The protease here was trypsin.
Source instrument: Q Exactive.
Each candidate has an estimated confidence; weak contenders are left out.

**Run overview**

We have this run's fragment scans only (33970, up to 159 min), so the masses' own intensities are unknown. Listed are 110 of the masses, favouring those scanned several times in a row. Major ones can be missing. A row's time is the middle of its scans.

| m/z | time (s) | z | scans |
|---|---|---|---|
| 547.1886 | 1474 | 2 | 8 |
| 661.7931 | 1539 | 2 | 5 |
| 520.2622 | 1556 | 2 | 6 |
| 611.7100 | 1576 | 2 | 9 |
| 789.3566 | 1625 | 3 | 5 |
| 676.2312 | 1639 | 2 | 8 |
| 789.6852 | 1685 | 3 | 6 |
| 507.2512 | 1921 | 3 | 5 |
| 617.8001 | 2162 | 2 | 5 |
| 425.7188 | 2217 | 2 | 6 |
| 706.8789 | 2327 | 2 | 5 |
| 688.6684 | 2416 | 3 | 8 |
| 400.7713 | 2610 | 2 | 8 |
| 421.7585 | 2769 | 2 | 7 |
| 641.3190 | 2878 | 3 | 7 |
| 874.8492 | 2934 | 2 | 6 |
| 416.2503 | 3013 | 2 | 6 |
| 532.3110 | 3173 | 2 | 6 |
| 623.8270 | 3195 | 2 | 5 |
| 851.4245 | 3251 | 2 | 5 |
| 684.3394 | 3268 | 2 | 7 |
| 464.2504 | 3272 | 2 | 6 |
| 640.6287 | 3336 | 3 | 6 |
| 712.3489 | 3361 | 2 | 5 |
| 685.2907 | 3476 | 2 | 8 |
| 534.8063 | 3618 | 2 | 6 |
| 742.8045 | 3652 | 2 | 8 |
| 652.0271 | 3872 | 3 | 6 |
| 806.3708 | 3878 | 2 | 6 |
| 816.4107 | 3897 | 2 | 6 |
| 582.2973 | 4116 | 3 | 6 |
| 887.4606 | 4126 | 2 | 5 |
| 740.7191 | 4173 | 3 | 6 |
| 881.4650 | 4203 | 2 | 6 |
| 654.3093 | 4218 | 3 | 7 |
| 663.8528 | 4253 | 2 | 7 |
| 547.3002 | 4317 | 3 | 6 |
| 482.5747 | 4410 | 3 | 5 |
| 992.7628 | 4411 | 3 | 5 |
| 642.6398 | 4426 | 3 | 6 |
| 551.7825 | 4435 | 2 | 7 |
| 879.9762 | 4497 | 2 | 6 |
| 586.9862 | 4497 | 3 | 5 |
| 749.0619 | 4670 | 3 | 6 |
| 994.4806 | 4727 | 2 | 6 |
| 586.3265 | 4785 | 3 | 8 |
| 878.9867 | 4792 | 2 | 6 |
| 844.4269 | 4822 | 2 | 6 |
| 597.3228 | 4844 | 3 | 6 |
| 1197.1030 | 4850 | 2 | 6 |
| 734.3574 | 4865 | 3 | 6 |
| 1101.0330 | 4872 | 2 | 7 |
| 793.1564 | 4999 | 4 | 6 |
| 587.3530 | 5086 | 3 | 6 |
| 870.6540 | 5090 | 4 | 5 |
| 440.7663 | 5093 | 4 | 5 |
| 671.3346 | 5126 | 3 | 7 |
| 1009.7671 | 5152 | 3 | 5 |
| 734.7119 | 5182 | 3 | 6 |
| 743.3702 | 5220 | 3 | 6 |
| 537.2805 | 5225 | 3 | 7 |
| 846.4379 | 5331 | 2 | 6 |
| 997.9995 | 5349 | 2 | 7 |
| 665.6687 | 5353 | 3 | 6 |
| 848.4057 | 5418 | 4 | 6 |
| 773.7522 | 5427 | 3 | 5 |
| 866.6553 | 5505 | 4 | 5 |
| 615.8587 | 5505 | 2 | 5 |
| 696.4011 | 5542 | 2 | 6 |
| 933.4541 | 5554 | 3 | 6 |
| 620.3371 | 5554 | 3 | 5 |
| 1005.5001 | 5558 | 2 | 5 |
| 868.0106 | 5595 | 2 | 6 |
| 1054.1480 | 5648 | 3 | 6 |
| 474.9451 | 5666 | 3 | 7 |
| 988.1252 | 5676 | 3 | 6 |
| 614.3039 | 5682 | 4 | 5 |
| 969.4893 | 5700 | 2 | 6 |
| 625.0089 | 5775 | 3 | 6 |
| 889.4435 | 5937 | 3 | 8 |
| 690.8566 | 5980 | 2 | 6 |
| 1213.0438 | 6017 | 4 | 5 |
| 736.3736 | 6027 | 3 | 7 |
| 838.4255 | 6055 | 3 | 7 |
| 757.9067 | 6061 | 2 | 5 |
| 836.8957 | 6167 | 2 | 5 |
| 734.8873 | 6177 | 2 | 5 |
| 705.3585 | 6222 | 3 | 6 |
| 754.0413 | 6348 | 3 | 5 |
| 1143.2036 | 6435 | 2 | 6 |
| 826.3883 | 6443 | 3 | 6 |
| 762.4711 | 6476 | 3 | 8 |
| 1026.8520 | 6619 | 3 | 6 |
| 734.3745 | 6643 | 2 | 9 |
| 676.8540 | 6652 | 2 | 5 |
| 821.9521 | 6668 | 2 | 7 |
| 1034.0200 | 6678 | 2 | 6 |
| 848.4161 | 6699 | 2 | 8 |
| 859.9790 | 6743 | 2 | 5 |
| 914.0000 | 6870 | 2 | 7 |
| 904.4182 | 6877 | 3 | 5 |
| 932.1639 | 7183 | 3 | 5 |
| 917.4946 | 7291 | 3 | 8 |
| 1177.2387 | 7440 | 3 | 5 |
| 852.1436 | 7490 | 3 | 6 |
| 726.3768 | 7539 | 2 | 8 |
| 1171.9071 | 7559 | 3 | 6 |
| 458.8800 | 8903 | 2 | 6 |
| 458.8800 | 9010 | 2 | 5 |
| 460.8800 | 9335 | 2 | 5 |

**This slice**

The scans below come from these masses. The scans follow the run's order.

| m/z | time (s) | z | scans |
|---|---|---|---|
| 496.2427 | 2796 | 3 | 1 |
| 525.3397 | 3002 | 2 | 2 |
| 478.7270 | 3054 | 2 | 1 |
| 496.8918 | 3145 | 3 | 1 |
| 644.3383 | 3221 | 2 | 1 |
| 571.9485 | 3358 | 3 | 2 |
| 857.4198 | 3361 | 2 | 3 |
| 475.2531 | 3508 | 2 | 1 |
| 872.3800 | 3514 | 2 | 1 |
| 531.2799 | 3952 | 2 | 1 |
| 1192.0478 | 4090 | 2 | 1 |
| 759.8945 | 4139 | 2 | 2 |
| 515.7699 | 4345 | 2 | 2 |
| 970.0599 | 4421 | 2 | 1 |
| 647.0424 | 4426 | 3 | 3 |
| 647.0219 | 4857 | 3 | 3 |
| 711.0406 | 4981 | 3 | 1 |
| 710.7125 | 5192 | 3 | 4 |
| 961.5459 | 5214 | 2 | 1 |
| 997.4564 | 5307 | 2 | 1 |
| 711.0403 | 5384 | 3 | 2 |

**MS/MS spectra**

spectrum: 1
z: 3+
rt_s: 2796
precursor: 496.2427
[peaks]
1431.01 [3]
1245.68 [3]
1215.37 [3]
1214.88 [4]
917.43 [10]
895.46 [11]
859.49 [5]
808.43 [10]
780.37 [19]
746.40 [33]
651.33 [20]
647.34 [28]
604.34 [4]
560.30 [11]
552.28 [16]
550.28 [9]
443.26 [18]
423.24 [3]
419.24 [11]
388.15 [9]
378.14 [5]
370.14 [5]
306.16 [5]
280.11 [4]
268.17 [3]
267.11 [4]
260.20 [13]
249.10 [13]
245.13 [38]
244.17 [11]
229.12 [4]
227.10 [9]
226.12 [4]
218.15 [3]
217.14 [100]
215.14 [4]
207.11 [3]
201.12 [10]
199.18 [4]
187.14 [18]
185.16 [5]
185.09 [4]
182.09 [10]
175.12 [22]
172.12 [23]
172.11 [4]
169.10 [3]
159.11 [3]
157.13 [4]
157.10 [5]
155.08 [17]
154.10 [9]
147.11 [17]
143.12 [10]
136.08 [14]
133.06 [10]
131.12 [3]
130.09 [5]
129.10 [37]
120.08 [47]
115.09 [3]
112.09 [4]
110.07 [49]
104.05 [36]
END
Matched peaks:
mz,ion
175.12,y(1) +R
306.16,y(2) +M
419.24,y(3) +L
550.28,y(4) +M
651.33,y(5) +T
780.37,y(6) +E
917.43,y(7) +H
182.09,b(2)-H2O
423.24,b(4)-H2O
552.28,b(5)-H2O
172.11,a(2)
104.05,Imm-M
110.07,Imm-H
112.09,Imm-R-NH3
Matches:
1) QAIQEHETMLMR: 99%

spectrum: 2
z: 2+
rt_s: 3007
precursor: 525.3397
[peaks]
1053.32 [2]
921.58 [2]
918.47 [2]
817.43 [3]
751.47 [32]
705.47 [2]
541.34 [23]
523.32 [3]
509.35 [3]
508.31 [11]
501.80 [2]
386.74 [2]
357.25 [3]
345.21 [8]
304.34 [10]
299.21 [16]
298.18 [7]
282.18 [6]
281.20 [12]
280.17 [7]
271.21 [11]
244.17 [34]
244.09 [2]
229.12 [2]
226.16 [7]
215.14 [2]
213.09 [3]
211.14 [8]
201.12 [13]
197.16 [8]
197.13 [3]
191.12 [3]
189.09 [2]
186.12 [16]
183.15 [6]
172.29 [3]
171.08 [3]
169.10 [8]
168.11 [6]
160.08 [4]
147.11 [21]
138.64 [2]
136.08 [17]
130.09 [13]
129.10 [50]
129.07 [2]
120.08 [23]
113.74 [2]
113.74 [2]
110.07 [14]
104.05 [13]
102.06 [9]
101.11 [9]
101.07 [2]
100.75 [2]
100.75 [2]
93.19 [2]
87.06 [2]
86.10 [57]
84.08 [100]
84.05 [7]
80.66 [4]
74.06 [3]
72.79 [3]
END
Matched peaks:
mz,ion
147.11,y(1) +K
244.17,y(2) +P
345.21,y(3) +T
541.34,y(5) +PV
751.47,y(7) +PL
921.58,y(9) +GI
186.12,b(2) +KG
299.21,b(3) +I
509.35,b(5) +PL
705.47,b(7) +PV
129.10,y(1)-H2O
130.09,y(1)-NH3
226.16,y(2)-H2O
523.32,y(5)-H2O
168.11,b(2)-H2O
169.10,b(2)-NH3
281.20,b(3)-H2O
282.18,b(3)-NH3
101.11,a(1)
271.21,a(3)
183.15,int IP-CO
197.13,int PV
201.12,int VT
211.14,int IP
280.17,int PVT-H2O
298.18,int PVT
508.31,int PLPVT
74.06,Imm-T
84.08,Imm-K-NH3
86.10,Imm-L/I
Matches:
1) KGIPLPVTPK: 99%

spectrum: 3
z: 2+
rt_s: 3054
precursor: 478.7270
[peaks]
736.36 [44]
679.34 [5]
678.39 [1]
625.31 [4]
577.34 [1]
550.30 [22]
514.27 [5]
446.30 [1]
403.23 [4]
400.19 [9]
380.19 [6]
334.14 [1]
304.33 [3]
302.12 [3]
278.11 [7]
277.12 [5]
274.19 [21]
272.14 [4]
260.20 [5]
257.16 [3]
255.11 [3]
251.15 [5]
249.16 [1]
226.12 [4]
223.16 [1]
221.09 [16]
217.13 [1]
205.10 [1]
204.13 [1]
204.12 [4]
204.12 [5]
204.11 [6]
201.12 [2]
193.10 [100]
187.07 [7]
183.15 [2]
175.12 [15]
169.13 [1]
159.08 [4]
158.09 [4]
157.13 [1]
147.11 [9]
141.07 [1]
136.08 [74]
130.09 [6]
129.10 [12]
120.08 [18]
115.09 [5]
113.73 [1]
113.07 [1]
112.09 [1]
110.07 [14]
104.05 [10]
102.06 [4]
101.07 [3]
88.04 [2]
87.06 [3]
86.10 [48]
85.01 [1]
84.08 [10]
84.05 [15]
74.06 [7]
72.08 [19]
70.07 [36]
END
Matched peaks:
mz,ion
175.12,y(1) +R
274.19,y(2) +V
403.23,y(3) +E
550.30,y(4) +F
679.34,y(5) +E
736.36,y(6) +G
221.09,b(2) +GY
278.11,b(3) +G
158.09,y(1)-NH3
257.16,y(2)-NH3
193.10,a(2)
159.08,int GE-CO
187.07,int GE
277.12,int EF
334.14,int GEF
72.08,Imm-V
84.05,Imm-E-H2O
102.06,Imm-E
112.09,Imm-R-NH3
120.08,Imm-F
136.08,Imm-Y
Matches:
1) GYGEFEVR: 99%

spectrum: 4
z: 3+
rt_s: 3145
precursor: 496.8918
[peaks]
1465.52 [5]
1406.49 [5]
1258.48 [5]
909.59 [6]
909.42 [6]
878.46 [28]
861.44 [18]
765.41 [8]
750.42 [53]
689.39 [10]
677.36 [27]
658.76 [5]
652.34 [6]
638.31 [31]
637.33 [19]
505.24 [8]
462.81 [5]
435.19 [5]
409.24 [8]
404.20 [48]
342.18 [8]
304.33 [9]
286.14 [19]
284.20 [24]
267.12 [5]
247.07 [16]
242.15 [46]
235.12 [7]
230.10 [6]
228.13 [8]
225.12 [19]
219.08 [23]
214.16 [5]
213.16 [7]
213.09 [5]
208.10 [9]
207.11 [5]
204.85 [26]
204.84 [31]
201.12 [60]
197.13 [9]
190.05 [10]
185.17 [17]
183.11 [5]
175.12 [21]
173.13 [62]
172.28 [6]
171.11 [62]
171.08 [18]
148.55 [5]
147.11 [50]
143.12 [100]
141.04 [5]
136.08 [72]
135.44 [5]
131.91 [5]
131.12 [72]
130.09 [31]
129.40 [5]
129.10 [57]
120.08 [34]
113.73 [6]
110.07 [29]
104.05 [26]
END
Matched peaks:
mz,ion
147.11,y(1) +K
404.20,y(3) +PC(+57.02)
638.31,y(5) +PH
909.42,y(8) +GVD
171.11,b(2) +GL
286.14,b(3) +D
129.10,y(1)-H2O
130.09,y(1)-NH3
143.12,a(2)
435.19,int YGVD
104.05,Imm-M
110.07,Imm-H
136.08,Imm-Y
Matches:
1) GLDMYGVDPHPC(+57.02)K: 98%

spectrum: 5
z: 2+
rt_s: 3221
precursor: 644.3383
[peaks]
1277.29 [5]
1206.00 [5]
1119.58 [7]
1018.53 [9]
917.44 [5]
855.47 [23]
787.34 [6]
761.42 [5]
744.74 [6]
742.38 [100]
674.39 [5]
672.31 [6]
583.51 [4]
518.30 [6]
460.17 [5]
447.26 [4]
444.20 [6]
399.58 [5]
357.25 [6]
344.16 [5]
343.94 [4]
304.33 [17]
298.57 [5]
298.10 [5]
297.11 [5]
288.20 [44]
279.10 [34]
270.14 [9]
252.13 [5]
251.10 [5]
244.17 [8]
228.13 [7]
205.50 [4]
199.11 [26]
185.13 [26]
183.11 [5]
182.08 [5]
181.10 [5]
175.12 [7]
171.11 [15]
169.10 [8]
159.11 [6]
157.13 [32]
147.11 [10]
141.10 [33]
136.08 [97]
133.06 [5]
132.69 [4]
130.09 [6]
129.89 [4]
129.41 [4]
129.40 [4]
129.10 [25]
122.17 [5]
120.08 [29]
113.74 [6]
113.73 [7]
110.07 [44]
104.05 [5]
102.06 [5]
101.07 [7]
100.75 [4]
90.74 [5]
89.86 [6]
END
Matched peaks:
mz,ion
175.12,y(1) +R
288.20,y(2) +L
742.38,y(6)
855.47,y(7) +L
1018.53,y(8) +Y
1119.58,y(9) +T
169.10,b(2) +AP
270.14,b(3) +T
252.13,b(3)-H2O
141.10,a(2)
171.11,int PT-CO
181.10,int PT-H2O
199.11,int PT
101.07,Imm-Q
136.08,Imm-Y
Matches:
1) APTYLPQNDLR: 95%

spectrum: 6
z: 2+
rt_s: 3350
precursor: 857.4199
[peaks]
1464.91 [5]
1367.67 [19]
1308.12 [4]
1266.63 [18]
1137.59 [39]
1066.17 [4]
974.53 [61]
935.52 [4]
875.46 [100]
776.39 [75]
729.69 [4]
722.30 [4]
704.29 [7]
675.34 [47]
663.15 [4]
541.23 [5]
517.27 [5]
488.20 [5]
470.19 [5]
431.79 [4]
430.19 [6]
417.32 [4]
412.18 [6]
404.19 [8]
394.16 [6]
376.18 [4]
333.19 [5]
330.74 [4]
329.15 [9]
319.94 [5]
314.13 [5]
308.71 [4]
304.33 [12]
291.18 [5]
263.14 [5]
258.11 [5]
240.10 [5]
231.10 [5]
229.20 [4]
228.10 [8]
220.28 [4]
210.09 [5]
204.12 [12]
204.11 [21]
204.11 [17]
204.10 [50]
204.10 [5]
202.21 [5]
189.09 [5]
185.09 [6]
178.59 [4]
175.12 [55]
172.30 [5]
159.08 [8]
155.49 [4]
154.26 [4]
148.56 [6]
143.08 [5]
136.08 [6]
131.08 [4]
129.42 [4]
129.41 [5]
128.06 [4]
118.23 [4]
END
Matched peaks:
mz,ion
175.12,y(1) +R
404.19,y(3) +ND
517.27,y(4) +L
675.34,y(6) +GT
776.39,y(7) +T
875.46,y(8) +V
974.53,y(9) +V
1137.59,y(10) +Y
1266.63,y(11) +E
1367.67,y(12) +T
159.08,b(2) +AS
228.10,b(3)-H2O
329.15,b(4)-H2O
430.19,b(5)-H2O
722.30,b(7)-H2O
131.08,a(2)
189.09,int ST
231.10,int TE
263.14,int YV
394.16,int TEY
136.08,Imm-Y
Matches:
1) ASSTTEYVVTGTLNDR: 99%

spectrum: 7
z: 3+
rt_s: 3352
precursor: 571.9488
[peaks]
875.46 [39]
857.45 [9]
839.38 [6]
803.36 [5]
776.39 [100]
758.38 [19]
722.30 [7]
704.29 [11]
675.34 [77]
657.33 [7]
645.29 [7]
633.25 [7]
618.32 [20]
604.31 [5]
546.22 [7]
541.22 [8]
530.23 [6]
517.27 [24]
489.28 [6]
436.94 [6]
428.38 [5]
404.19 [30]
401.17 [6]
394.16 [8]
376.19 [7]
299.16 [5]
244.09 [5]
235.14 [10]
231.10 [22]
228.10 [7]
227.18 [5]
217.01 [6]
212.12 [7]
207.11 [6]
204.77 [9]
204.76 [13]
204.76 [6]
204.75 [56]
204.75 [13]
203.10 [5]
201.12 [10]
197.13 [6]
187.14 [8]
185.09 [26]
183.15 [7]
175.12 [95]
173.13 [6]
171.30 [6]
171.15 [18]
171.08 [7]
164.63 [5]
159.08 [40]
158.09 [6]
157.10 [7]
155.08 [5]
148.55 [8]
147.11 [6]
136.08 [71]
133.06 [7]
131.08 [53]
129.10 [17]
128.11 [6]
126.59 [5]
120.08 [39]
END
The same neutral mass as scan 6, in a different charge state and at about the same time. Shared peaks include scan 6's b(2), y(1), y(3), y(4), y(6), y(7) and y(8).
Matched peaks:
mz,ion
175.12,y(1) +R
404.19,y(3) +ND
517.27,y(4) +L
618.32,y(5) +T
675.34,y(6) +G
776.39,y(7) +T
875.46,y(8) +V
159.08,b(2) +AS
839.38,b(8)
158.09,y(1)-NH3
657.33,y(6)-H2O
758.38,y(7)-H2O
857.45,y(8)-H2O
228.10,b(3)-H2O
722.30,b(7)-H2O
131.08,a(2)
173.13,int VT-CO
185.09,int TT-H2O
201.12,int VT
203.10,int TT
231.10,int TE
394.16,int TEY
136.08,Imm-Y
Matches:
1) ASSTTEYVVTGTLNDR: 99%

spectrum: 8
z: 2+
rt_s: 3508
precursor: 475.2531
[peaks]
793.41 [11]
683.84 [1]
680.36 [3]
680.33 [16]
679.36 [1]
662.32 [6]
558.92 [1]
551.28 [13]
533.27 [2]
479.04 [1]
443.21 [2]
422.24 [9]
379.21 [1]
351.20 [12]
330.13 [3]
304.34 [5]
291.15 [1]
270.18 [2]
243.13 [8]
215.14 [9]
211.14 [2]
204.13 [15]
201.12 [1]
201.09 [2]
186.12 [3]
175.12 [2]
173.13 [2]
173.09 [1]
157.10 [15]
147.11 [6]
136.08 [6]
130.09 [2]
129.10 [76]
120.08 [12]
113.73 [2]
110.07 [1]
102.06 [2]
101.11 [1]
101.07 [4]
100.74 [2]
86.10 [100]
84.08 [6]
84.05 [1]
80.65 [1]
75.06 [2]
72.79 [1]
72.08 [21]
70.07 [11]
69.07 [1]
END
Matched peaks:
mz,ion
147.11,y(1) +K
204.13,y(2) +G
351.20,y(3) +F
422.24,y(4) +A
551.28,y(5) +E
680.33,y(6) +E
793.41,y(7) +I
157.10,b(2) +GV
270.18,b(3) +I
130.09,y(1)-NH3
186.12,y(2)-H2O
533.27,y(5)-H2O
662.32,y(6)-H2O
129.10,a(2)
173.09,int EA-CO
201.09,int EA
215.14,int IE-CO
243.13,int IE
330.13,int EEA
443.21,int IEEA
72.08,Imm-V
84.05,Imm-E-H2O
84.08,Imm-K-NH3
86.10,Imm-L/I
101.11,Imm-K
102.06,Imm-E
120.08,Imm-F
Matches:
1) GVIEEAFGK: 99%

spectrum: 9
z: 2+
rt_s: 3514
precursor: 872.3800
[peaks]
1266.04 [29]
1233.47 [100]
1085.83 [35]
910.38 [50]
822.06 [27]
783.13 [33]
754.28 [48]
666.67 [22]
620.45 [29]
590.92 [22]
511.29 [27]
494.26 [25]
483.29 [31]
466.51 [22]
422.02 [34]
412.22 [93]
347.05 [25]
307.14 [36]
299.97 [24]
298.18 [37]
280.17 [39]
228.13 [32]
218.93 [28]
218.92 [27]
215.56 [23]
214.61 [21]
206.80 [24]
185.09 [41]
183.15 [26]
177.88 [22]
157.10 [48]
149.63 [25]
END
Matched peaks:
mz,ion
307.14,y(2) +C(+57.02)K
754.28,y(6)
910.38,y(8) +GV
1233.47,y(10) +YC(+57.02)
185.09,b(2) +SP
298.18,b(3) +L
412.22,b(4) +N
511.29,b(5) +V
280.17,b(3)-H2O
494.26,b(5)-NH3
157.10,a(2)
483.29,a(5)
228.13,int LN
Matches:
1) SPLNVYC(+57.02)GVTC(+57.02)DAC(+57.02)K: 99%

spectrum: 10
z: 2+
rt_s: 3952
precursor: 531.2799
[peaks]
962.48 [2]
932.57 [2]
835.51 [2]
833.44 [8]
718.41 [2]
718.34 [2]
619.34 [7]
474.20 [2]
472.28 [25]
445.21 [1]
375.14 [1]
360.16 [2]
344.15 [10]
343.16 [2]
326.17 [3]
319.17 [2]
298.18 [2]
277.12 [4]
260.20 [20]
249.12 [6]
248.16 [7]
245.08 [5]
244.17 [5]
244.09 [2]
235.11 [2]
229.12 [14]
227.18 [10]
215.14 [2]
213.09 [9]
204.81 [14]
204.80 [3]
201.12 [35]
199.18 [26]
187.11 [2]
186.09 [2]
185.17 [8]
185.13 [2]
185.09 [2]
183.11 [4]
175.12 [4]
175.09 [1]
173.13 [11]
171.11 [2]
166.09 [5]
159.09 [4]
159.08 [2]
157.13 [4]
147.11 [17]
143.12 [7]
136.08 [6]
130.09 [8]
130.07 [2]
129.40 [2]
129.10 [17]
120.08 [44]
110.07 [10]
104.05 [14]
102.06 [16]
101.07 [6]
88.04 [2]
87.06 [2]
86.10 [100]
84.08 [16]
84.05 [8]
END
Matched peaks:
mz,ion
147.11,y(1) +K
260.20,y(2) +I
472.28,y(4) +PD
619.34,y(5) +F
718.41,y(6) +V
833.44,y(7) +D
962.48,y(8) +E
229.12,b(2) +VE
344.15,b(3) +D
129.10,y(1)-H2O
130.09,y(1)-NH3
201.12,a(2)
185.09,int PD-CO
213.09,int PD
245.08,int ED
326.17,int PDI
360.16,int FPD
84.05,Imm-E-H2O
84.08,Imm-K-NH3
86.10,Imm-L/I
88.04,Imm-D
102.06,Imm-E
120.08,Imm-F
Matches:
1) VEDVFPDIK: 99%

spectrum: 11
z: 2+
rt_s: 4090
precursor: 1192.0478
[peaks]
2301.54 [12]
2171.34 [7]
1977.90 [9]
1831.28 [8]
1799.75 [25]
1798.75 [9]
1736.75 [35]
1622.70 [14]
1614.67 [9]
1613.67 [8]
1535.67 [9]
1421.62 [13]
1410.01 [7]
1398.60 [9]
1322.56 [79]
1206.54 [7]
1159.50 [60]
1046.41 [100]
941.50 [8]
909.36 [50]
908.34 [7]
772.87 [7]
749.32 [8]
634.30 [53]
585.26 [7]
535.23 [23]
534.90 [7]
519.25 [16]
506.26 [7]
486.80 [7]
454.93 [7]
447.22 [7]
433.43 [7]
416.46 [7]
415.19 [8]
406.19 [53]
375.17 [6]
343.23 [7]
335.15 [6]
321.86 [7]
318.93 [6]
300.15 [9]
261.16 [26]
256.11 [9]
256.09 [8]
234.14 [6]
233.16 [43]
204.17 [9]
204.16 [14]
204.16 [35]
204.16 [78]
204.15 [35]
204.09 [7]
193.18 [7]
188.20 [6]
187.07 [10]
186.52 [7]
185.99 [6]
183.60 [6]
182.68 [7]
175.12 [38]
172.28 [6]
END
Matched peaks:
mz,ion
175.12,y(1) +R
335.15,y(2) +C(+57.02)
406.19,y(3) +A
535.23,y(4) +E
634.30,y(5) +V
749.32,y(6) +D
909.36,y(7) +C(+57.02)
1046.41,y(8) +H
1159.50,y(9) +L
1322.56,y(10) +Y
1421.62,y(11) +V
1535.67,y(12) +N
1622.70,y(13) +S
1736.75,y(14) +N
261.16,b(2) +FI
447.22,b(4) +GE
1977.90,b(17)
233.16,a(2)
187.07,int GE
300.15,int IGE
415.19,int NSNV
Matches:
1) FIGESLNSNVYLHC(+57.02)DVEAC(+57.02)R: 99%

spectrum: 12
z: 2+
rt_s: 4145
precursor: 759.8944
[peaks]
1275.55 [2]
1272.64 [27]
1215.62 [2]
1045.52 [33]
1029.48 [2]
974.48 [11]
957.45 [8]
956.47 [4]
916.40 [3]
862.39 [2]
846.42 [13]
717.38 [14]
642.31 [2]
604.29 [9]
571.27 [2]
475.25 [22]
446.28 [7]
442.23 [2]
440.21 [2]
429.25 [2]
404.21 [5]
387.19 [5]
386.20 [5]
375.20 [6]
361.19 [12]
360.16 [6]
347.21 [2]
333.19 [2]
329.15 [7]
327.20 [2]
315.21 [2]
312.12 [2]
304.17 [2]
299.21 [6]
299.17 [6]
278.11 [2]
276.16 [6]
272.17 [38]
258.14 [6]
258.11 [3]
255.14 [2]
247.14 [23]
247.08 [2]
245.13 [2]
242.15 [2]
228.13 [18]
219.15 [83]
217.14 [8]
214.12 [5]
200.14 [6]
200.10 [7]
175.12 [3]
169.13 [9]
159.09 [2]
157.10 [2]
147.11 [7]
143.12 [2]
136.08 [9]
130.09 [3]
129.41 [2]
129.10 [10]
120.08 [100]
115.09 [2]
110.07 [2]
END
Matched peaks:
mz,ion
147.11,y(1) +K
276.16,y(2) +E
404.21,y(3) +Q
475.25,y(4) +A
604.29,y(5) +E
717.38,y(6) +L
846.42,y(7) +E
974.48,y(8) +Q
1045.52,y(9) +A
1215.62,y(11) +GI
1272.64,y(12) +G
247.14,b(2) +FV
304.17,b(3) +G
361.19,b(4) +G
129.10,y(1)-H2O
130.09,y(1)-NH3
258.14,y(2)-H2O
386.20,y(3)-H2O
387.19,y(3)-NH3
956.47,y(8)-H2O
957.45,y(8)-NH3
219.15,a(2)
333.19,a(4)
157.10,int VG
200.10,int AQ
214.12,int VGG
228.13,int GGI
242.15,int GIA
258.11,int QE
299.17,int GGIA
327.20,int VGGI
329.15,int AQE
442.23,int IAQE
120.08,Imm-F
Matches:
1) FVGGIAQELEAQEK: 99%

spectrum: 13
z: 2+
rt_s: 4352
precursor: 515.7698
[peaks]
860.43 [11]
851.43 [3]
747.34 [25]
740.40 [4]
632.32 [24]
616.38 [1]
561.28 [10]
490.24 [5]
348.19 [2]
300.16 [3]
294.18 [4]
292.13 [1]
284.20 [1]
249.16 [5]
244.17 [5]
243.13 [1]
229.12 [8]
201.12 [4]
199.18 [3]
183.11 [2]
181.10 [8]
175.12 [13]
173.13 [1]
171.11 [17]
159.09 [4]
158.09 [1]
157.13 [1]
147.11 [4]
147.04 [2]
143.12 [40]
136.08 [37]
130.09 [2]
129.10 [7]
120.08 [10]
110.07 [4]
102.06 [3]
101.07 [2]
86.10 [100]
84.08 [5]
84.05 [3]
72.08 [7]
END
Matched peaks:
mz,ion
175.12,y(1) +R
490.24,y(3) +WE
561.28,y(4) +A
632.32,y(5) +A
747.34,y(6) +D
860.43,y(7) +L
171.11,b(2) +GL
284.20,b(3) +L
158.09,y(1)-NH3
143.12,a(2)
201.12,int LD-CO
229.12,int LD
300.16,int LDA
84.05,Imm-E-H2O
86.10,Imm-L/I
102.06,Imm-E
159.09,Imm-W
Matches:
1) GLLDAAWER: 99%

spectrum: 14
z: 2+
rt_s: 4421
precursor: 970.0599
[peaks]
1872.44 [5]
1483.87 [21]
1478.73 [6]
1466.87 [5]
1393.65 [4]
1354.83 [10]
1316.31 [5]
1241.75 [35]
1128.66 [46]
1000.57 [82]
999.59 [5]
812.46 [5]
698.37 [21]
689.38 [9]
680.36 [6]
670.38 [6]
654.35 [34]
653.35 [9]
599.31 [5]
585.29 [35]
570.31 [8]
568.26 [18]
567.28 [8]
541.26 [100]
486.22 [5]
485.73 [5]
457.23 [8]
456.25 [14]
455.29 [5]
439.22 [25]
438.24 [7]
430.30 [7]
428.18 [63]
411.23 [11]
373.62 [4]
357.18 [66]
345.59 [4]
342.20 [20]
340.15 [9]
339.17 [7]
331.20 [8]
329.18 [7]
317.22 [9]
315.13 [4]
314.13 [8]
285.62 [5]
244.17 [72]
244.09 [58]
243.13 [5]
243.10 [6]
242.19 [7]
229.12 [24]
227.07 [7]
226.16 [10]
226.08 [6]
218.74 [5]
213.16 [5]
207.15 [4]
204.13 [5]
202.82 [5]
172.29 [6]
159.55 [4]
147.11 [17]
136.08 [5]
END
Matched peaks:
mz,ion
147.11,y(1) +K
244.17,y(2) +P
331.20,y(3) +S
689.38,y(7)
1000.57,y(10) +PTI
1128.66,y(11) +K
1241.75,y(12) +I
1354.83,y(13) +I
1483.87,y(14) +E
244.09,b(2) +QD
357.18,b(3) +I
456.25,b(4) +V
585.29,b(5) +E
698.37,b(6) +I
226.16,y(2)-H2O
226.08,b(2)-H2O
227.07,b(2)-NH3
339.17,b(3)-H2O
340.15,b(3)-NH3
438.24,b(4)-H2O
439.22,b(4)-NH3
567.28,b(5)-H2O
568.26,b(5)-NH3
680.36,b(6)-H2O
329.18,a(3)
670.38,a(6)
213.16,int IV
229.12,int DI
242.19,int IK
243.13,int EI
342.20,int IVE
455.29,int IVEI
457.23,int DIVE
Matches:
1) QDIVEIIKPTISVTASPK: 99%

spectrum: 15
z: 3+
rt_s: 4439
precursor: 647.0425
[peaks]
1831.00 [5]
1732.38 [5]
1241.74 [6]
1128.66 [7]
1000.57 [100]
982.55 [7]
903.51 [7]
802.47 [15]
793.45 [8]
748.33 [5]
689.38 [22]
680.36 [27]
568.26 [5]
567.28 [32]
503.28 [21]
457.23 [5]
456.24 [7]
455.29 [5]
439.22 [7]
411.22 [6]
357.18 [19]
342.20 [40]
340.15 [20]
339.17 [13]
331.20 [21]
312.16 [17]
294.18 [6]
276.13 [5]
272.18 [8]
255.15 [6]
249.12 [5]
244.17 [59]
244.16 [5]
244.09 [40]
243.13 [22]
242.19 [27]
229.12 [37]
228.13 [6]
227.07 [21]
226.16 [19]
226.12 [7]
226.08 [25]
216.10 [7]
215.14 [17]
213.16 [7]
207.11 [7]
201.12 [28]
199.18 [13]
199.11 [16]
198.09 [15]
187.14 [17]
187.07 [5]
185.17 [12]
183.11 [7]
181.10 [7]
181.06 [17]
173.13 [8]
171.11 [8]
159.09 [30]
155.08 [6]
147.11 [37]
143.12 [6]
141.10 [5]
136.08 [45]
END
Same neutral mass as scan 14, at another charge and at about the same time. Recurring here: scan 14's b(4), y(1), y(2), y(3), y(7), y(10), y(11) and y(12).
Matched peaks:
mz,ion
147.11,y(1) +K
244.17,y(2) +P
331.20,y(3) +S
503.28,y(5) +TA
689.38,y(7) +SV
802.47,y(8) +I
903.51,y(9) +T
1000.57,y(10) +P
1128.66,y(11) +K
1241.74,y(12) +I
244.09,b(2) +QD
357.18,b(3) +I
456.24,b(4) +V
226.16,y(2)-H2O
982.55,y(10)-H2O
226.08,b(2)-H2O
227.07,b(2)-NH3
339.17,b(3)-H2O
340.15,b(3)-NH3
439.22,b(4)-NH3
567.28,b(5)-H2O
568.26,b(5)-NH3
680.36,b(6)-H2O
793.45,b(7)-H2O
216.10,a(2)
171.11,int PT-CO
173.13,int IS-CO
181.10,int PT-H2O
183.11,int IS-H2O
185.17,int IV-CO
187.14,int TI-CO
199.11,int PT
201.12,int IS
213.16,int IV
215.14,int TI
229.12,int DI
242.19,int IK
243.13,int EI
342.20,int IVE
455.29,int IVEI
457.23,int DIVE
Matches:
1) QDIVEIIKPTISVTASPK: 99%

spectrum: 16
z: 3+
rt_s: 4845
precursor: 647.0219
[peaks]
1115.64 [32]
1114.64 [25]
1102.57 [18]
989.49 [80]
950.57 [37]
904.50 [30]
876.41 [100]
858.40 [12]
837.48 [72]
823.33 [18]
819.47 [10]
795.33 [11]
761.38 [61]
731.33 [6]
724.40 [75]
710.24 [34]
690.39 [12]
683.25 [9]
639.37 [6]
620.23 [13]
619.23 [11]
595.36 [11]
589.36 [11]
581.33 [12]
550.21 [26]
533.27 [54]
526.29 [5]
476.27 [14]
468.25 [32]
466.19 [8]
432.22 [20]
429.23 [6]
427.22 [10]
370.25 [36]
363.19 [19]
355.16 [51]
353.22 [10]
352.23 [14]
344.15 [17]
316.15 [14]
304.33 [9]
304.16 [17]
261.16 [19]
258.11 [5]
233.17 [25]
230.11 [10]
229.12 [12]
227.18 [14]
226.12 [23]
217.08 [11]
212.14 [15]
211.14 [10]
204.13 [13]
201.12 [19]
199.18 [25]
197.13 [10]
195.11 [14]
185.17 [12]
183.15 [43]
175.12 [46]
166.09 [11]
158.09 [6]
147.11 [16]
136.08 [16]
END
Matched peaks:
mz,ion
175.12,y(1) +R
304.16,y(2) +E
432.22,y(3) +Q
533.27,y(4) +T
761.38,y(6) +DL
876.41,y(7) +D
989.49,y(8) +I
1102.57,y(9) +I
370.25,b(3) +KLQ
595.36,b(5) +PQ
724.40,b(6) +E
837.48,b(7) +I
950.57,b(8) +I
158.09,y(1)-NH3
858.40,y(7)-H2O
352.23,b(3)-H2O
353.22,b(3)-NH3
819.47,b(7)-H2O
581.33,b(10)-NH3^2+
199.18,int II-CO
201.12,int ID-CO
226.12,int QP
227.18,int II
229.12,int ID
230.11,int TQ
258.11,int QE
344.15,int IDD
355.16,int PQE
468.25,int PQEI
Matches:
1) KLQPQEIIIDDLTQER: 99%

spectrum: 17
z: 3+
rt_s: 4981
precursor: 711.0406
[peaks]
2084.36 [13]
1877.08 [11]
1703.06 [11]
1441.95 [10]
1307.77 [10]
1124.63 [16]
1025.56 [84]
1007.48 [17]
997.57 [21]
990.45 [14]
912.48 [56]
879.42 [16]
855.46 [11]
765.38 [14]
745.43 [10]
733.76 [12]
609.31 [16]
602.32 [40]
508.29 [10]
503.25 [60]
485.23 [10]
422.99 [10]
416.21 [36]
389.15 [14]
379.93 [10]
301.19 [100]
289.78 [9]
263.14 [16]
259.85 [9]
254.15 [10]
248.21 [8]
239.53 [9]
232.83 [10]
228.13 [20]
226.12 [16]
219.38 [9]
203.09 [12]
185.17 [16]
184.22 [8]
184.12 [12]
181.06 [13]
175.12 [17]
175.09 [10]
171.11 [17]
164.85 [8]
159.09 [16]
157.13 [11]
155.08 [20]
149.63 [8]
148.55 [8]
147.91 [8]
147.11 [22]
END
Matched peaks:
mz,ion
147.11,y(1) +K
301.19,y(3) +GP
416.21,y(4) +N(+0.98)
503.25,y(5) +S
602.32,y(6) +V
765.38,y(7) +Y
879.42,y(8) +N
1007.48,y(9) +Q
855.46,b(7)
912.48,b(8) +G
1025.56,b(9) +L
1124.63,b(10) +V
485.23,y(5)-H2O
990.45,y(9)-NH3
185.17,a(2)
997.57,a(9)
155.08,int GP
171.11,int GL
228.13,int VQ
263.14,int YV
Matches:
1) VLRDELEGLVQNYVSN(+0.98)GPK: 99%

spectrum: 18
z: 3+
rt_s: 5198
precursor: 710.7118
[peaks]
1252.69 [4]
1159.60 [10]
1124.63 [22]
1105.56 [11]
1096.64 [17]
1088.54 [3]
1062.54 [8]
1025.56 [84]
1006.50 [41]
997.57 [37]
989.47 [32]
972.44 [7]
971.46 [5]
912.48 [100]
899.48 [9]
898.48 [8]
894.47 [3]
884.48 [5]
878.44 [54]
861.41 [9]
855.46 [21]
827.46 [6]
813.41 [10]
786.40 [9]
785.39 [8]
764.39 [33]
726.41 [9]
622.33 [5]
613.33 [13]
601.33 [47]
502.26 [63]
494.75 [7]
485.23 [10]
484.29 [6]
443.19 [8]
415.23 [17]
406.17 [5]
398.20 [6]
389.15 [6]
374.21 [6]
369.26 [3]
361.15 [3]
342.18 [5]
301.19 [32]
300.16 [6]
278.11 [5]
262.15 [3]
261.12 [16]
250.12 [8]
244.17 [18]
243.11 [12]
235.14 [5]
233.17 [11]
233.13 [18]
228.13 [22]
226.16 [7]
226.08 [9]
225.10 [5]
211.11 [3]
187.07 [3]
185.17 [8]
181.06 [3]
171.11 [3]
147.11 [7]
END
Compared with scan 17, this peptide measures about 0.99 Da lighter. Shared peaks include scan 17's b(7), b(8), b(9), b(10), y(1) and y(3). Shifted by that mass: that scan's y(4) to 415.23, y(5) to 502.26, y(6) to 601.33, y(7) to 764.39, y(8) to 878.44.
Matched peaks:
mz,ion
147.11,y(1) +K
244.17,y(2) +P
301.19,y(3) +G
415.23,y(4) +N
502.26,y(5) +S
601.33,y(6) +V
764.39,y(7) +Y
878.44,y(8) +N
1006.50,y(9) +Q
1105.56,y(10) +V
369.26,b(3) +VLR
484.29,b(4) +D
613.33,b(5) +E
726.41,b(6) +L
855.46,b(7) +E
912.48,b(8) +G
1025.56,b(9) +L
1124.63,b(10) +V
1252.69,b(11) +Q
226.16,y(2)-H2O
398.20,y(4)-NH3
485.23,y(5)-NH3
861.41,y(8)-NH3
989.47,y(9)-NH3
494.75,y(9)-H2O^2+
1088.54,y(10)-NH3
894.47,b(8)-H2O
185.17,a(2)
827.46,a(7)
884.48,a(8)
997.57,a(9)
1096.64,a(10)
171.11,int GL
187.07,int EG
228.13,int VQ
243.11,int QN
250.12,int NY-CO
278.11,int NY
300.16,int LEG
342.18,int VQN
406.17,int QNY
Matches:
1) VLRDELEGLVQNYVSNGPK: 99%

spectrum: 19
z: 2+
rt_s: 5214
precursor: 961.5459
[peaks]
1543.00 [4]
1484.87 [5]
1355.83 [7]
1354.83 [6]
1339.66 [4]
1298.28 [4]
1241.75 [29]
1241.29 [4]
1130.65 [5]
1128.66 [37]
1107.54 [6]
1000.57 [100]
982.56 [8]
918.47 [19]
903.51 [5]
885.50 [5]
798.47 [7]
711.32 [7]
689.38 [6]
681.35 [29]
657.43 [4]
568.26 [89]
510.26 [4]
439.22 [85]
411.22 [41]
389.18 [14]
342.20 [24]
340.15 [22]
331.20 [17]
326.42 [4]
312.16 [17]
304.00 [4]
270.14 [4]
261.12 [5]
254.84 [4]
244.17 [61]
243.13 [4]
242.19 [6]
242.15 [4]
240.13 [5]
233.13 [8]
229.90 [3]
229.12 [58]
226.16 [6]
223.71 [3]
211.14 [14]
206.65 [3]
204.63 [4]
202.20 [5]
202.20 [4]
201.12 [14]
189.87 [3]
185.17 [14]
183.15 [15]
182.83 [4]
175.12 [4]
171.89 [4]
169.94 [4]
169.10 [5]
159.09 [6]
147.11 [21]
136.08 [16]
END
Relative to scan 14, the neutral mass is about 17.03 Da lighter. The peaks in common include scan 14's y(1), y(2), y(3), y(7), y(10), y(11), y(12) and y(13). Shifted by that mass: that scan's b(3) to 340.15, b(4) to 439.22, b(5) to 568.26, b(6) to 681.35.
Matched peaks:
mz,ion
147.11,y(1) +K
244.17,y(2) +P
331.20,y(3) +S
689.38,y(7)
903.51,y(9) +TI
1000.57,y(10) +P
1128.66,y(11) +K
1241.75,y(12) +I
1354.83,y(13) +I
340.15,b(3) +(-17.03)-QDI
439.22,b(4) +V
568.26,b(5) +E
681.35,b(6) +I
226.16,y(2)-H2O
885.50,y(9)-H2O
982.56,y(10)-H2O
312.16,a(3)
411.22,a(4)
201.12,int IS
229.12,int DI
242.19,int IK
243.13,int EI
342.20,int IVE
1355.83,y(13) isotope
Matches:
1) (-17.03)-QDIVEIIKPTISVTASPK: 99%

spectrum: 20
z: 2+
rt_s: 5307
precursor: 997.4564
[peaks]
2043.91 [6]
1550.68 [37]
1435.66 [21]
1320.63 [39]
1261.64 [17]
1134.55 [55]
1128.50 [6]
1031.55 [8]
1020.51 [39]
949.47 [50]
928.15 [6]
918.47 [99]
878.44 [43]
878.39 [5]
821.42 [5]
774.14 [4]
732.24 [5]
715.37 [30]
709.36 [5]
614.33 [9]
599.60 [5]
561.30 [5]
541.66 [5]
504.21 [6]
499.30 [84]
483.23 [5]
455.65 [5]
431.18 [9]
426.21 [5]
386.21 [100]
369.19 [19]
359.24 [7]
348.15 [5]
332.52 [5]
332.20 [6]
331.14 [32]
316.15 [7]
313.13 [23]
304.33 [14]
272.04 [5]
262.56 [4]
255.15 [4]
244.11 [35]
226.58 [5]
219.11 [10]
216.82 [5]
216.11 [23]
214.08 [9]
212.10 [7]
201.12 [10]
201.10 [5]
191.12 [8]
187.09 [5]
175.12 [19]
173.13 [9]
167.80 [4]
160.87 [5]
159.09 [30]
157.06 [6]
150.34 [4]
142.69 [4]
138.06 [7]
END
Matched peaks:
mz,ion
175.12,y(1) +R
386.21,y(3) +PN
499.30,y(4) +L
614.33,y(5) +D
715.37,y(6) +T
878.44,y(7) +Y
949.47,y(8) +A
1020.51,y(9) +A
1134.55,y(10) +N
1320.63,y(11) +W
1435.66,y(12) +D
1550.68,y(13) +D
244.11,b(2) +GW
331.14,b(3) +S
369.19,y(3)-NH3
313.13,b(3)-H2O
426.21,b(4)-H2O
216.11,a(2)
173.13,int SL-CO
201.12,int SL
212.10,int PN
316.15,int SLD
431.18,int SLDD
159.09,Imm-W
Matches:
1) GWSLDDWNAAYTDLPNR: 99%
Apparently also in the isolation window: AFLLEC(+57.02)TELPPYSDAIR [z=2] - b(2) 219.11, b(3) 332.20, y(3) 359.24, y(5) 561.30, y(7) 821.42, y(8) 918.47, y(9) 1031.55, y(11) 1261.64

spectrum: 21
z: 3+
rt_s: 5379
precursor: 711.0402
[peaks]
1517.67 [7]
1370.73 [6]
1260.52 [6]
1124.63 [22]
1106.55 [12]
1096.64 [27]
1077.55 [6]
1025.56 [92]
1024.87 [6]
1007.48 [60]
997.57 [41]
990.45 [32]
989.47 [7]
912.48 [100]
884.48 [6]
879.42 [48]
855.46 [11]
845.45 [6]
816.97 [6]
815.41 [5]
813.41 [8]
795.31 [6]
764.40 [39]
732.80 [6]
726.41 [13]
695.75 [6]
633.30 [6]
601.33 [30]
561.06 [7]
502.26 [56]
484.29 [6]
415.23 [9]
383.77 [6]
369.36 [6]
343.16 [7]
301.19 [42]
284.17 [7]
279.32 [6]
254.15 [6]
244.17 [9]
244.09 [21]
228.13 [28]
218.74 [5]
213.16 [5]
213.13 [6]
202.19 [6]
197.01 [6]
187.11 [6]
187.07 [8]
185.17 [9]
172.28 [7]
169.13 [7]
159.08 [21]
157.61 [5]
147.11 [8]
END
The same precursor as scan 17, but 7 min later. A modification may sit on another residue here, which would move the fragments between the two sites. Recurring here: scan 17's b(7), b(8), b(9), b(10), y(1), y(3), y(8) and y(9).
Matched peaks:
mz,ion
147.11,y(1) +K
244.17,y(2) +P
301.19,y(3) +G
415.23,y(4) +N
502.26,y(5) +S
601.33,y(6) +V
764.40,y(7) +Y
879.42,y(8) +N(+0.98)
1007.48,y(9) +Q
1106.55,y(10) +V
213.16,b(2) +VL
484.29,b(4) +RD
726.41,b(6) +EL
855.46,b(7) +E
912.48,b(8) +G
1025.56,b(9) +L
1124.63,b(10) +V
989.47,y(9)-H2O
990.45,y(9)-NH3
815.41,y(15)-H2O^2+
185.17,a(2)
884.48,a(8)
997.57,a(9)
1096.64,a(10)
159.08,int EG-CO
187.07,int EG
187.11,int VS
228.13,int VQ
244.09,int QN(+0.98)
343.16,int VQN(+0.98)
Matches:
1) VLRDELEGLVQN(+0.98)YVSNGPK: 99%

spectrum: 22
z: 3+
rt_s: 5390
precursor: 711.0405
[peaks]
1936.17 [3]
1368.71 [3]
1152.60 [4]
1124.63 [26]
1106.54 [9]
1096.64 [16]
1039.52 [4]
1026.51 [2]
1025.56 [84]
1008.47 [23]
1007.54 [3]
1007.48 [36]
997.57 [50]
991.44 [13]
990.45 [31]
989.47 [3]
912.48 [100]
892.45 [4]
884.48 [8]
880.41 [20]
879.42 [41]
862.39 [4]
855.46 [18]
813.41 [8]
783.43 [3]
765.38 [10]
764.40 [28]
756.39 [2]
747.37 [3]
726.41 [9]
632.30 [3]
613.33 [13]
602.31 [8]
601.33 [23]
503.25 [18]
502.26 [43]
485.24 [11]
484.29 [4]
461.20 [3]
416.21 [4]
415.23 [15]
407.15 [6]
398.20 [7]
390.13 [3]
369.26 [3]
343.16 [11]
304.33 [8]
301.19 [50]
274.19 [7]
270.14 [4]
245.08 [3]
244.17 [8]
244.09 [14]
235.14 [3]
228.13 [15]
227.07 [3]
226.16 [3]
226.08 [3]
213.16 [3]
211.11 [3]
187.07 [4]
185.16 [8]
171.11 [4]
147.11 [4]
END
The same precursor as scan 17, but 7 min later. Shared peaks include scan 17's y(1), y(3), y(4), y(5), y(6), y(7), y(8) and y(9).
Matched peaks:
mz,ion
147.11,y(1) +K
244.17,y(2) +P
301.19,y(3) +G
416.21,y(4) +N(+0.98)
503.25,y(5) +S
602.31,y(6) +V
765.38,y(7) +Y
879.42,y(8) +N
1007.48,y(9) +Q
1106.54,y(10) +V
213.16,b(2) +VL
369.26,b(3) +R
484.29,b(4) +D
613.33,b(5) +E
726.41,b(6) +L
855.46,b(7) +E
912.48,b(8) +G
1025.56,b(9) +L
1124.63,b(10) +V
226.16,y(2)-H2O
398.20,y(4)-H2O
485.24,y(5)-H2O
747.37,y(7)-H2O
862.39,y(8)-NH3
989.47,y(9)-H2O
990.45,y(9)-NH3
185.16,a(2)
884.48,a(8)
997.57,a(9)
1096.64,a(10)
171.11,int GL
187.07,int EG
227.07,int DE-H2O
228.13,int VQ
245.08,int DE
Matches:
1) VLRDELEGLVQNYVSN(+0.98)GPK: 90%
2) VLRDELEGLVQN(+0.98)YVSNGPK: 5%
Positional isomers that this scan does not fully resolve.

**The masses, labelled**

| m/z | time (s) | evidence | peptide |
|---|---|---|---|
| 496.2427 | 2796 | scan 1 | QAIQEHETMLMR |
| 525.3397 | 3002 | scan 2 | KGIPLPVTPK |
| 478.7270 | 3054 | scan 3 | GYGEFEVR |
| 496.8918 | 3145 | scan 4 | GLDMYGVDPHPC(+57.02)K |
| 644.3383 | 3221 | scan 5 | APTYLPQNDLR |
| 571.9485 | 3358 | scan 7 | ASSTTEYVVTGTLNDR |
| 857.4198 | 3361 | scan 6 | ASSTTEYVVTGTLNDR |
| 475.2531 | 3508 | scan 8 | GVIEEAFGK |
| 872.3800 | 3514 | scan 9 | SPLNVYC(+57.02)GVTC(+57.02)DAC(+57.02)K |
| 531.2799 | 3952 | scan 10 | VEDVFPDIK |
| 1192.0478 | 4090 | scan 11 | FIGESLNSNVYLHC(+57.02)DVEAC(+57.02)R |
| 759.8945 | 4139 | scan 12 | FVGGIAQELEAQEK |
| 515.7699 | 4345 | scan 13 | GLLDAAWER |
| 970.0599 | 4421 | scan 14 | QDIVEIIKPTISVTASPK |
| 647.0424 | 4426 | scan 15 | QDIVEIIKPTISVTASPK |
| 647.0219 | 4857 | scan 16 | KLQPQEIIIDDLTQER |
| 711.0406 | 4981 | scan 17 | VLRDELEGLVQNYVSN(+0.98)GPK |
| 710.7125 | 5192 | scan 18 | VLRDELEGLVQNYVSNGPK |
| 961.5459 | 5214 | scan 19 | (-17.03)-QDIVEIIKPTISVTASPK |
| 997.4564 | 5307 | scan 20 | GWSLDDWNAAYTDLPNR |
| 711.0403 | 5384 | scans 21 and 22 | VLRDELEGLVQN(+0.98)YVSNGPK |